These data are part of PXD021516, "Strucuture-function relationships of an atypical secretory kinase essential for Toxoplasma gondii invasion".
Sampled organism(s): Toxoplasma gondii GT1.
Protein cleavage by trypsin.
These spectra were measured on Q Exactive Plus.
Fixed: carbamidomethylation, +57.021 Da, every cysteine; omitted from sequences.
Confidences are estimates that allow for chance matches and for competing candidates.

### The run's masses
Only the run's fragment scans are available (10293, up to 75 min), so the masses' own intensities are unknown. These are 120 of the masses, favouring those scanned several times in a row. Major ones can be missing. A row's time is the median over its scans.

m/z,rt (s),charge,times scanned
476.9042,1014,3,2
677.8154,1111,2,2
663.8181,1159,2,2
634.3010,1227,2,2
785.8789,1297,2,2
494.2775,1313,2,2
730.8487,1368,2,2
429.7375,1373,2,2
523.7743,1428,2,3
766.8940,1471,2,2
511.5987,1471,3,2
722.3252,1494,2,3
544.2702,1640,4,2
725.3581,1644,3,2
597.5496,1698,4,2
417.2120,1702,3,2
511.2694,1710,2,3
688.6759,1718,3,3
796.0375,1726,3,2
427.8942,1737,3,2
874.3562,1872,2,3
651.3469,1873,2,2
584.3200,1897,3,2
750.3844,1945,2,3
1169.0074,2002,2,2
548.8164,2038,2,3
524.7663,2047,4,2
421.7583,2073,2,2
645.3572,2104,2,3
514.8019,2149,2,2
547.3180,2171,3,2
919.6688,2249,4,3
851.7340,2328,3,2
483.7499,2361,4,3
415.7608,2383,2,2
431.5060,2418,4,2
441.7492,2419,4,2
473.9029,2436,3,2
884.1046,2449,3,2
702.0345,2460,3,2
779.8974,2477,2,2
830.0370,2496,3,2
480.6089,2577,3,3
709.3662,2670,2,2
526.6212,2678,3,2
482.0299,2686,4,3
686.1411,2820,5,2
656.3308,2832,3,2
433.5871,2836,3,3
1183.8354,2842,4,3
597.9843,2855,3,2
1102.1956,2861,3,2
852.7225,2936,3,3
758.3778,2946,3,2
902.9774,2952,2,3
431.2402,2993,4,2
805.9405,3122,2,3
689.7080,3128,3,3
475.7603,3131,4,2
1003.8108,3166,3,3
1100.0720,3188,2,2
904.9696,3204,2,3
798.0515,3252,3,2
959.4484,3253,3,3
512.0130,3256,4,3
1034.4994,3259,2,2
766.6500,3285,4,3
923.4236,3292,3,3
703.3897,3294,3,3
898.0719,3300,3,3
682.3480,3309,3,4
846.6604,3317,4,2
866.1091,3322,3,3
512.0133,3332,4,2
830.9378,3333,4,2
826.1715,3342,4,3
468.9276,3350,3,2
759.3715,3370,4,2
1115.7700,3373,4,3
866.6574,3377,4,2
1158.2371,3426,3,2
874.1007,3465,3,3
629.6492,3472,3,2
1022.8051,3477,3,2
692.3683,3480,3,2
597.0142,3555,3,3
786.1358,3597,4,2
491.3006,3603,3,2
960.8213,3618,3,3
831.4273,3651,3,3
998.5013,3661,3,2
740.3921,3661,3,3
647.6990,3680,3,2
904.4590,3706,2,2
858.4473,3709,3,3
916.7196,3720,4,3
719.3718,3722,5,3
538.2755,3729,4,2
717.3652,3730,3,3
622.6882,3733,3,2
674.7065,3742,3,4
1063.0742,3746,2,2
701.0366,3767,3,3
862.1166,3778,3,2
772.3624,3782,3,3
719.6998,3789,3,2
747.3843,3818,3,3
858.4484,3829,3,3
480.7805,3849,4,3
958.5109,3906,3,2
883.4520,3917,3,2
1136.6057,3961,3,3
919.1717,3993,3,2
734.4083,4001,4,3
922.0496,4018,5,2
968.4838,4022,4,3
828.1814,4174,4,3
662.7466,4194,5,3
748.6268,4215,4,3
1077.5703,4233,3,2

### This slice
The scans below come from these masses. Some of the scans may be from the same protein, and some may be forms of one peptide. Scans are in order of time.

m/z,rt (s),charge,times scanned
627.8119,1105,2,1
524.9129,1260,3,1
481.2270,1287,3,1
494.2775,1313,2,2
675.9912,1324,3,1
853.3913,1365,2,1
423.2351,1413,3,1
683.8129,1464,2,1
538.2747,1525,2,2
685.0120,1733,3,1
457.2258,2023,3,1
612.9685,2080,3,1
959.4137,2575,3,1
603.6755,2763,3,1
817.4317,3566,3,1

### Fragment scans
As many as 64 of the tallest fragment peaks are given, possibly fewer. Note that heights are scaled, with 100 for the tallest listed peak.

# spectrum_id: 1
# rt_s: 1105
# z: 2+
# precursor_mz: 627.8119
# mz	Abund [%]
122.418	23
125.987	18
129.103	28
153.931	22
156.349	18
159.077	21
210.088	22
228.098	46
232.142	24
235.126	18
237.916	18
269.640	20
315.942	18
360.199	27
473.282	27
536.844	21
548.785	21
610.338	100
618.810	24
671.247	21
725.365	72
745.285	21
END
Fragment matches: 232.142 (y2 +GR) | 360.199 (y3 +Q) | 473.282 (y4 +L) | 610.338 (y5 +H) | 725.365 (y6 +D) | 548.785 (y10++) | 159.077 (b2 +GT) | 228.098 (b3-H2O) | 618.810 (prec-H2O++)
Call: GTSANVDHLQGR [99%]

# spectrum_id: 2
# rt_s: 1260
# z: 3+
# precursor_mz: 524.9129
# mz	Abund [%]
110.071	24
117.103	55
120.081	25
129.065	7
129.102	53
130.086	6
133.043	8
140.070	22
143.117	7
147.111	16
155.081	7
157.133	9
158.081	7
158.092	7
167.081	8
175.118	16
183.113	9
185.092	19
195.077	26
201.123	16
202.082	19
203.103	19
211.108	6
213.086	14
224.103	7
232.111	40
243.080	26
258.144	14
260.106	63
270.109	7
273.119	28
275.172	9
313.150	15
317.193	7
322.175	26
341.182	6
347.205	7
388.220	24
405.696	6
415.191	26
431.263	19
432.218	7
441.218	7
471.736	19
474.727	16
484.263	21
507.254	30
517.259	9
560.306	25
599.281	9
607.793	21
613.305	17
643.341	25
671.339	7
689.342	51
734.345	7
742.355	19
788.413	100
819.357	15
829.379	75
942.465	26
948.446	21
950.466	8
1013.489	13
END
Fragment matches: 175.118 (y1 +R) | 347.205 (y3 +AT) | 484.263 (y4 +H) | 613.305 (y5 +E) | 742.355 (y6 +E) | 829.379 (y7 +S) | 415.191 (y7++) | 942.465 (y8 +L) | 471.736 (y8++) | 1013.489 (y9 +A) | 507.254 (y9++) | 607.793 (y11++ +SN) | 158.092 (y1-NH3) | 599.281 (y11-NH3++) | 213.086 (b2-H2O) | 270.109 (b3-H2O) | 203.103 (a2) | 273.119 (int ASN) | 110.071 (H immonium)
Call: ETGASNALSEEHATR [99%]

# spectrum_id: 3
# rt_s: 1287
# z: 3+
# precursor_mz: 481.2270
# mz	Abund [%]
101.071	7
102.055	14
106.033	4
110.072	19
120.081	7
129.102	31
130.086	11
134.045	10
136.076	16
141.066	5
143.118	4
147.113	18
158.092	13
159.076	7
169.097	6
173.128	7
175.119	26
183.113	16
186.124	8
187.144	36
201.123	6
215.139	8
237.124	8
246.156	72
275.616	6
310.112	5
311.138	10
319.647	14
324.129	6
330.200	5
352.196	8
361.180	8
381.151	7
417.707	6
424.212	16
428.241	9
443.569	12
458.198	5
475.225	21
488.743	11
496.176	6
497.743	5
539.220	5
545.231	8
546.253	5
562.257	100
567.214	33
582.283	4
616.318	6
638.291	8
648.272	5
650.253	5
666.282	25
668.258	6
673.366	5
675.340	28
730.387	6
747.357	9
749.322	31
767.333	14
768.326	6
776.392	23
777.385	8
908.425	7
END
Fragment matches: 175.119 (y1 +R) | 246.156 (y2 +A) | 361.180 (y3 +D) | 475.225 (y4 +N) | 562.257 (y5 +S) | 675.340 (y6 +I) | 776.392 (y7 +T) | 324.129 (b3 +GEH) | 381.151 (b4 +G) | 496.176 (b5 +D) | 567.214 (b6 +A) | 666.282 (b7 +V) | 767.333 (b8 +T) | 158.092 (y1-NH3) | 458.198 (y4-NH3) | 545.231 (y5-NH3) | 648.272 (b7-H2O) | 749.322 (b8-H2O) | 159.076 (a2) | 539.220 (a6) | 638.291 (a7) | 173.128 (int VT-CO) | 183.113 (int VT-H2O) | 187.144 (int TI-CO) | 201.123 (int VT) | 215.139 (int TI) | 310.112 (int HGD) | 102.055 (E immonium) | 110.072 (H immonium)
Call: GEHGDAVTISNDAR [99%]

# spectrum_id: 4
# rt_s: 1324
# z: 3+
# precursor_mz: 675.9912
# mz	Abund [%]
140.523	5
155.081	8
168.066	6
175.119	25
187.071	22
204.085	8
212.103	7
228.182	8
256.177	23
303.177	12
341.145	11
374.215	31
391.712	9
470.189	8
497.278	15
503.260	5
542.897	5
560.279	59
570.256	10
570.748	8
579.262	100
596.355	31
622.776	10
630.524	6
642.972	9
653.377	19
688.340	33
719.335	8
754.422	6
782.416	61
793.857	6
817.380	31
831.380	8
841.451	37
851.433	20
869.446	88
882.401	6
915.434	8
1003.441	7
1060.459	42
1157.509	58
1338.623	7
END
Fragment matches: 175.119 (y1 +R) | 303.177 (y2 +Q) | 374.215 (y3 +A) | 503.260 (y4 +E) | 560.279 (y5 +G) | 688.340 (y6 +Q) | 817.380 (y7 +E) | 1003.441 (y9 +GE) | 1060.459 (y10 +G) | 1157.509 (y11 +P) | 579.262 (y11++) | 622.776 (y12++ +S) | 256.177 (b2 +RV) | 497.278 (b5 +PGS) | 596.355 (b6 +V) | 653.377 (b7 +G) | 782.416 (b8 +E) | 391.712 (b8++) | 869.446 (b9 +S) | 1338.623 (b14) | 570.256 (y11-H2O++) | 570.748 (y11-NH3++) | 851.433 (b9-H2O) | 228.182 (a2) | 754.422 (a8) | 841.451 (a9) | 155.081 (int PG) | 187.071 (int GE) | 212.103 (int PGG) | 341.145 (int PGGE) | 470.189 (int PGGEE)
Call: RVPGSVGESPGGEEQGEAQR [99%]

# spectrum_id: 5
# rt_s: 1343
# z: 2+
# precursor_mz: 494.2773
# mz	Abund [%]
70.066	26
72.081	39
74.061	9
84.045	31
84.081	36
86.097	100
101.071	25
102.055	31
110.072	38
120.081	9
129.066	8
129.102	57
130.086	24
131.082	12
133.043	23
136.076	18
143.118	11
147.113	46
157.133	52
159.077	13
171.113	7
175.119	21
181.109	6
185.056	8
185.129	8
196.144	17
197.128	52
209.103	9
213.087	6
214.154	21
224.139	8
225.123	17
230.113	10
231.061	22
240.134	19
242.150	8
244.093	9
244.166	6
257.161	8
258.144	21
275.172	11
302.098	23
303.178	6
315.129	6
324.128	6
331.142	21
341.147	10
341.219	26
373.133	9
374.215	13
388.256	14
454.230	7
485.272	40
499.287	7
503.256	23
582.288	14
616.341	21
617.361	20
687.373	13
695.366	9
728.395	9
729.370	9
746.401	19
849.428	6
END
Fragment matches: 147.113 (y1 +K) | 275.172 (y2 +Q) | 388.256 (y3 +L) | 617.361 (y5 +TQ) | 746.401 (y6 +E) | 242.150 (b2 +QL) | 129.102 (y1-H2O) | 130.086 (y1-NH3) | 257.161 (y2-H2O) | 258.144 (y2-NH3) | 499.287 (y4-NH3) | 728.395 (y6-H2O) | 224.139 (b2-H2O) | 225.123 (b2-NH3) | 454.230 (b4-H2O) | 582.288 (b5-H2O) | 695.366 (b6-H2O) | 101.071 (a1) | 214.154 (a2) | 485.272 (prec-H2O++) | 74.061 (T immonium) | 84.045 (E-H2O immonium) | 84.081 (K-NH3 immonium) | 86.097 (L/I immonium) | 102.055 (E immonium)
Call: QLETQLQK [99%]

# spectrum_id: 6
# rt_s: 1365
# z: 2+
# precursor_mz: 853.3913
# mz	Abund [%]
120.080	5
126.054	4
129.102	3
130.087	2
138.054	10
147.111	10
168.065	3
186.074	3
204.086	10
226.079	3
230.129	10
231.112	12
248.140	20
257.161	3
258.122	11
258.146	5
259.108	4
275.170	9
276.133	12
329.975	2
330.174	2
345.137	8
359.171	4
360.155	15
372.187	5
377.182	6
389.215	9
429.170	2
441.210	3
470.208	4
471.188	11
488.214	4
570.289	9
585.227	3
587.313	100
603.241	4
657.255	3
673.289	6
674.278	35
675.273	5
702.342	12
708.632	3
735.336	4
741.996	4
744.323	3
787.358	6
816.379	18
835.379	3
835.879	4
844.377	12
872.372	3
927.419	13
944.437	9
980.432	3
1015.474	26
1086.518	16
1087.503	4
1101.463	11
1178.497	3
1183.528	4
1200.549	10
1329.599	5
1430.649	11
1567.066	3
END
Fragment matches: 147.111 (y1 +K) | 275.170 (y2 +Q) | 389.215 (y3 +N) | 587.313 (y5 +PT) | 702.342 (y6 +D) | 816.379 (y7 +N) | 944.437 (y8 +Q) | 1015.474 (y9 +A) | 1086.518 (y10 +A) | 1200.549 (y11 +N) | 1329.599 (y12 +E) | 1430.649 (y13 +T) | 276.133 (b2 +QF) | 377.182 (b3 +T) | 129.102 (y1-H2O) | 130.087 (y1-NH3) | 257.161 (y2-H2O) | 258.146 (y2-NH3) | 372.187 (y3-NH3) | 570.289 (y5-NH3) | 927.419 (y8-NH3) | 1183.528 (y11-NH3) | 258.122 (b2-H2O) | 259.108 (b2-NH3) | 359.171 (b3-H2O) | 360.155 (b3-NH3) | 488.214 (b4-H2O) | 603.241 (b5-NH3) | 673.289 (b6-H2O) | 674.278 (b6-NH3) | 744.323 (b7-H2O) | 872.372 (b8-H2O) | 1101.463 (b10-H2O) | 248.140 (a2) | 844.377 (prec-H2O++) | 345.137 (int TEN) | 429.170 (int AQND) | 441.210 (int PTNQ) | 120.080 (F immonium)
Call: QFTENAAQNDPTNQK [99%]

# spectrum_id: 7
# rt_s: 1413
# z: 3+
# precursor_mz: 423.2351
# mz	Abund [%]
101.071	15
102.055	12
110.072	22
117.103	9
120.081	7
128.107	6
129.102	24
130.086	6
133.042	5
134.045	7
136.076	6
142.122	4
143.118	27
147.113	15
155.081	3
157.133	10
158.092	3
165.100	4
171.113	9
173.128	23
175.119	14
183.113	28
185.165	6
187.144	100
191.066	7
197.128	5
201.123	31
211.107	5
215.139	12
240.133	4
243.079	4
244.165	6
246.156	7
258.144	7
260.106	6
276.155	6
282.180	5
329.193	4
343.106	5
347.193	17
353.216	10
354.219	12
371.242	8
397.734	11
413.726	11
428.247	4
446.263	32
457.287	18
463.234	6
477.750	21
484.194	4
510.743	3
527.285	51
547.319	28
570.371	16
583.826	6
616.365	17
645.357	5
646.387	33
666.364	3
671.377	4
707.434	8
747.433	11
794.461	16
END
Fragment matches: 147.113 (y1 +K) | 244.165 (y2 +P) | 457.287 (y4 +GR) | 570.371 (y5 +L) | 707.434 (y6 +H) | 354.219 (y6++) | 794.461 (y7 +S) | 397.734 (y7++) | 477.750 (y8++ +C) | 527.285 (y9++ +V) | 583.826 (y10++ +I) | 215.139 (b2 +TI) | 129.102 (y1-H2O) | 130.086 (y1-NH3) | 197.128 (b2-H2O) | 187.144 (a2) | 484.194 (int VCSH) | 110.072 (H immonium) | 133.042 (C(cam) immonium)
Call: TIVCSHLGRPK [99%]

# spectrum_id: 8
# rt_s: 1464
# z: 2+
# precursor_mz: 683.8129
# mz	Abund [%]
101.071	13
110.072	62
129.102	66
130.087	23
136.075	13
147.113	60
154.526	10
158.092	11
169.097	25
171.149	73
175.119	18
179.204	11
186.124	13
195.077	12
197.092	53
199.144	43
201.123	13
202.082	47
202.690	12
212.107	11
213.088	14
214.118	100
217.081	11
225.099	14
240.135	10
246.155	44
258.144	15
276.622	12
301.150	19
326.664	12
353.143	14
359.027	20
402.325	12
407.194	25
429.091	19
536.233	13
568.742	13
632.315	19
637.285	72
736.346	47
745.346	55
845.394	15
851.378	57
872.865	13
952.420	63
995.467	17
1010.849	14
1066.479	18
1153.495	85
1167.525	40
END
Fragment matches: 147.113 (y1 +K) | 407.194 (y3 +ME) | 536.233 (y4 +E) | 637.285 (y5 +T) | 736.346 (y6 +V) | 851.378 (y7 +D) | 952.420 (y8 +T) | 1066.479 (y9 +N) | 1153.495 (y10 +S) | 214.118 (b2 +VN) | 301.150 (b3 +S) | 129.102 (y1-H2O) | 130.087 (y1-NH3) | 258.144 (y2-H2O) | 568.742 (y10-NH3++) | 197.092 (b2-NH3) | 186.124 (a2) | 201.123 (int VT) | 202.082 (int NS) | 217.081 (int TD)
Call: VNSNTDVTEMEK [99%]

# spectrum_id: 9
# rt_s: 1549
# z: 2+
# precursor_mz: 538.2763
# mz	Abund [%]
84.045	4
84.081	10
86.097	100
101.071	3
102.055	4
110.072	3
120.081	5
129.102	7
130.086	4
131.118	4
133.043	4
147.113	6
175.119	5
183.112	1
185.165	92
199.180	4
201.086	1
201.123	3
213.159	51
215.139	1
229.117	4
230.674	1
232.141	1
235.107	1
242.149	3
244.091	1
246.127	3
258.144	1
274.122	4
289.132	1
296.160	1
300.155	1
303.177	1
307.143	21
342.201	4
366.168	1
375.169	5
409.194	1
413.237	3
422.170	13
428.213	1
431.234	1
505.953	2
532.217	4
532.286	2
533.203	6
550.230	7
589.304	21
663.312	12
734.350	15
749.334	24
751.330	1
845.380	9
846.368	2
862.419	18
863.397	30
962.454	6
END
Fragment matches: 147.113 (y1 +K) | 307.143 (y2 +C) | 422.170 (y3 +D) | 550.230 (y4 +Q) | 663.312 (y5 +L) | 734.350 (y6 +A) | 863.397 (y7 +E) | 962.454 (y8 +V) | 213.159 (b2 +IV) | 342.201 (b3 +E) | 413.237 (b4 +A) | 129.102 (y1-H2O) | 130.086 (y1-NH3) | 289.132 (y2-H2O) | 532.217 (y4-H2O) | 533.203 (y4-NH3) | 845.380 (y7-H2O) | 846.368 (y7-NH3) | 185.165 (a2) | 201.086 (int EA) | 201.123 (int VE-CO) | 229.117 (int VE) | 242.149 (int LQ) | 244.091 (int QD) | 300.155 (int VEA) | 428.213 (int ALQD) | 84.045 (E-H2O immonium) | 84.081 (K-NH3 immonium) | 86.097 (L/I immonium) | 101.071 (Q immonium) | 102.055 (E immonium) | 133.043 (C(cam) immonium)
Call: IVEALQDCK [99%]

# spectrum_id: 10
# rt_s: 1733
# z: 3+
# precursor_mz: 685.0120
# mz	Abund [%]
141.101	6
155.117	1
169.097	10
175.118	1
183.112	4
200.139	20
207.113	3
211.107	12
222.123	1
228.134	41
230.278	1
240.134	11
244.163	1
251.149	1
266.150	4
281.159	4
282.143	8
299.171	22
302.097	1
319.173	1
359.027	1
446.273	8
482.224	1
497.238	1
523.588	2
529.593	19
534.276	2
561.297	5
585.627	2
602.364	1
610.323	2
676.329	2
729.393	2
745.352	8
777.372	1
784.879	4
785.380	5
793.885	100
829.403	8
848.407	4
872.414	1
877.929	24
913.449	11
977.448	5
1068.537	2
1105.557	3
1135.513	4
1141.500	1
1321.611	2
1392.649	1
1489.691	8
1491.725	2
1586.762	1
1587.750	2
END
Fragment matches: 175.118 (y1 +R) | 446.273 (y4 +AVT) | 561.297 (y5 +D) | 676.329 (y6 +D) | 777.372 (y7 +T) | 848.407 (y8 +A) | 977.448 (y9 +E) | 1105.557 (y10 +K) | 1321.611 (y12 +SE) | 1392.649 (y13 +A) | 745.352 (y14++ +P) | 1586.762 (y15 +P) | 793.885 (y15++) | 829.403 (y16++ +A) | 877.929 (y17++ +P) | 913.449 (y18++ +A) | 228.134 (b2 +NL) | 299.171 (b3 +A) | 784.879 (y15-H2O++) | 785.380 (y15-NH3++) | 211.107 (b2-NH3) | 281.159 (b3-H2O) | 282.143 (b3-NH3) | 200.139 (a2) | 141.101 (int AP-CO) | 169.097 (int AP) | 240.134 (int APA) | 266.150 (int PAP) | 302.097 (int DDA) | 482.224 (int PPASE)
Call: NLAPAPPASEKEATDDAVTR [99%]

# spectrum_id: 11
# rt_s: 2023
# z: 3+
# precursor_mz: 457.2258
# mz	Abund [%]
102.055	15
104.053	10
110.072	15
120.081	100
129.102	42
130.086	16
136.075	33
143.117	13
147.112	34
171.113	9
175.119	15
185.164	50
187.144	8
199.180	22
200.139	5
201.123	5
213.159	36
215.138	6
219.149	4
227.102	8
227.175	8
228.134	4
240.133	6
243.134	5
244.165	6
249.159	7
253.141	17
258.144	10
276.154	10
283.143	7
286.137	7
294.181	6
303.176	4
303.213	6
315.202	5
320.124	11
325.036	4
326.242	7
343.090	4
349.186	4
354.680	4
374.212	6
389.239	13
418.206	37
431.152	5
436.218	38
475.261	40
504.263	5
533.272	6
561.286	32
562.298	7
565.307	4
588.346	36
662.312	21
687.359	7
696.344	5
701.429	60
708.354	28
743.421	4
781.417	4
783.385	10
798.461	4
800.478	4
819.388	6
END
Fragment matches: 147.112 (y1 +K) | 276.154 (y2 +E) | 389.239 (y3 +L) | 504.263 (y4 +D) | 561.286 (y5 +G) | 708.354 (y6 +F) | 354.680 (y6++) | 349.186 (b3 +KGY) | 436.218 (b4 +S) | 533.272 (b5 +P) | 662.312 (b6 +E) | 129.102 (y1-H2O) | 130.086 (y1-NH3) | 258.144 (y2-H2O) | 819.388 (y7-H2O) | 418.206 (b4-H2O) | 215.138 (int LE-CO) | 227.102 (int PE) | 243.134 (int LE) | 286.137 (int GDL) | 320.124 (int FGD) | 102.055 (E immonium) | 120.081 (F immonium) | 136.075 (Y immonium)
Call: KGYSPEFGDLEK [99%]

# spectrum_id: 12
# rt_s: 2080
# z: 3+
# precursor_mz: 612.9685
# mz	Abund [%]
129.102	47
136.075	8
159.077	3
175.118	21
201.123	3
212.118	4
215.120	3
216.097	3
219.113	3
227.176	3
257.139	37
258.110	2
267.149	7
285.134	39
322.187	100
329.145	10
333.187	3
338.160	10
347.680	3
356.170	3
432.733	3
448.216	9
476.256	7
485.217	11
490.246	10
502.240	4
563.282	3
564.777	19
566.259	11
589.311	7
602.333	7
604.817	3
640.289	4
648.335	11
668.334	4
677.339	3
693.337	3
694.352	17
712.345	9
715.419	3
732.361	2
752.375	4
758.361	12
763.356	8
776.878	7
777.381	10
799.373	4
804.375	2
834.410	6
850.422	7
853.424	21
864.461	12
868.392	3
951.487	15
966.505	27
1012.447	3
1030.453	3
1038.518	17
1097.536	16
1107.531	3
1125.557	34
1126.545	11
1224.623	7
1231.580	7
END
Fragment matches: 175.118 (y1 +R) | 322.187 (y2 +F) | 219.113 (y3++ +D) | 566.259 (y4 +E) | 694.352 (y5 +K) | 347.680 (y5++) | 864.461 (y7 +GL) | 432.733 (y7++) | 951.487 (y8 +S) | 476.256 (y8++) | 1038.518 (y9 +S) | 1125.557 (y10 +S) | 563.282 (y10++) | 1224.623 (y11 +V) | 776.878 (y14++ +AEQ) | 850.422 (y15++ +F) | 285.134 (b2 +HF) | 356.170 (b3 +A) | 485.217 (b4 +E) | 712.345 (b6 +QV) | 799.373 (b7 +S) | 1030.453 (b10 +SSG) | 758.361 (b14++) | 1107.531 (y10-H2O) | 668.334 (y12-NH3++) | 732.361 (y13-H2O++) | 338.160 (b3-H2O) | 868.392 (b8-H2O) | 1012.447 (b10-H2O) | 257.139 (a2) | 258.110 (int EQ) | 329.145 (int AEQ) | 777.381 (y14++ isotope)
Call: HFAEQVSSSGLKEDFR [99%]

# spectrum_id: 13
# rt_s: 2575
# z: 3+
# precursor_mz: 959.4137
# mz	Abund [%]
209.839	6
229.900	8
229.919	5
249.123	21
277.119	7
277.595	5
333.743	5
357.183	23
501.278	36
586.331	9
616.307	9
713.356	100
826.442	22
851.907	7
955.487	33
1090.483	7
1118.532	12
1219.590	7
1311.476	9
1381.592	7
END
Fragment matches: 501.278 (y5) | 616.307 (y6 +D) | 713.356 (y7 +P) | 357.183 (y7++) | 826.442 (y8 +L) | 955.487 (y9 +E) | 1219.590 (y11 +TY) | 277.119 (b2 +EF) | 249.123 (a2)
Call: EFFSEECRDEVNDTYELPDASPAR [90%]

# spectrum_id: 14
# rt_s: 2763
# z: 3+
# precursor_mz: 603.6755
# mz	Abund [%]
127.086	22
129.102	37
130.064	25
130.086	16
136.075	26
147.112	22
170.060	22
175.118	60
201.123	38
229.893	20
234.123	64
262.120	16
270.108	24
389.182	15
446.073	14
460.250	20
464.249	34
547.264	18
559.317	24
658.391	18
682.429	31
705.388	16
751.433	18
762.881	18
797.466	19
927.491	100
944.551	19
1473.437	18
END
Fragment matches: 175.118 (y1 +R) | 460.250 (y4 +VAD) | 559.317 (y5 +V) | 658.391 (y6 +V) | 927.491 (y9 +PGD) | 464.249 (y9++) | 751.433 (b7-H2O) | 270.108 (int PGD)
Call: EKGVELIIPGDVVVADR [90%]

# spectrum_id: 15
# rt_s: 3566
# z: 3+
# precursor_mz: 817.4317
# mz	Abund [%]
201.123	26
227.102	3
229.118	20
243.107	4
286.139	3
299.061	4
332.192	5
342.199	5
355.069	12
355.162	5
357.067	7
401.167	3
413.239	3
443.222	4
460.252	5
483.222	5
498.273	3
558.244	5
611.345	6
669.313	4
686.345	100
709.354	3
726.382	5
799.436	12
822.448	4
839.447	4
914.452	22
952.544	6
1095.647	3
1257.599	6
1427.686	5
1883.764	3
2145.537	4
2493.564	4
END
Fragment matches: 332.192 (y3 +QGK) | 460.252 (y4 +Q) | 686.345 (y6 +PE) | 799.436 (y7 +I) | 914.452 (y8 +D) | 1257.599 (y11 +DDI) | 1427.686 (y13 +AV) | 229.118 (b2 +DI) | 342.199 (b3 +L) | 413.239 (b4 +A) | 726.382 (b7 +NQA) | 839.447 (b8 +L) | 952.544 (b9 +L) | 443.222 (y4-NH3) | 669.313 (y6-NH3) | 709.354 (b7-NH3) | 822.448 (b8-NH3) | 201.123 (a2) | 227.102 (int PE) | 243.107 (int NQ) | 286.139 (int AVD) | 355.162 (int PEQ) | 401.167 (int AVDD)
Call: DILANQALLAAVDDIDIPEQQGK [99%]

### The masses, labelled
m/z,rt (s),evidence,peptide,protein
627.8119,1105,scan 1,GTSANVDHLQGR,Putative myosin heavy chain (S7UJT6)
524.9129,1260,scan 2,ETGASNALSEEHATR,Putative myosin heavy chain (S7UJT6)
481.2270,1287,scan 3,GEHGDAVTISNDAR,Phosphoglycerate kinase (S7UL61)
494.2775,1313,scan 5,QLETQLQK,Putative myosin heavy chain (S7UJT6)
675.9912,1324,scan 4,RVPGSVGESPGGEEQGEAQR,Uncharacterized protein (S7VU24)
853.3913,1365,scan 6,QFTENAAQNDPTNQK,Uncharacterized protein (S7VU24)
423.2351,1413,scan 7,TIVCSHLGRPK,Phosphoglycerate kinase (S7UL61)
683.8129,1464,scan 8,VNSNTDVTEMEK,Putative myosin heavy chain (S7UJT6)
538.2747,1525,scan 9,IVEALQDCK,Phosphoglycerate kinase (S7UL61)
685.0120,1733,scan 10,NLAPAPPASEKEATDDAVTR,Uncharacterized protein (S7VU24)
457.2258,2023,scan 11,KGYSPEFGDLEK,Putative myosin heavy chain (S7UJT6)
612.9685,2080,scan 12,HFAEQVSSSGLKEDFR,Putative myosin heavy chain (S7UJT6)
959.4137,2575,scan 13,EFFSEECRDEVNDTYELPDASPAR,Uncharacterized protein (S7VU24)
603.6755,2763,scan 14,EKGVELIIPGDVVVADR,Phosphoglycerate kinase (S7UL61)
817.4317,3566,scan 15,DILANQALLAAVDDIDIPEQQGK,Putative myosin heavy chain (S7UJT6)

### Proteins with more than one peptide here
- Scans 1, 2, 5, 8, 11, 12 and 15: 7 peptides of Putative myosin heavy chain (TGGT1_208370, S7UJT6). These scans cover residues 552-567, 672-683, 697-719, 737-744, 1002-1016 and 1028-1051 of its 1124 residues.
- Scans 3, 7, 9 and 14: 4 peptides of Phosphoglycerate kinase (TGGT1_222020, S7UL61). These scans cover residues 213-226, 244-254, 448-464 and 496-504 of its 593 residues.
- Scans 4, 6, 10 and 13: 4 peptides of Uncharacterized protein (TGGT1_221870, S7VU24). These scans cover residues 181-200, 283-302, 422-436 and 940-963 of its 1373 residues.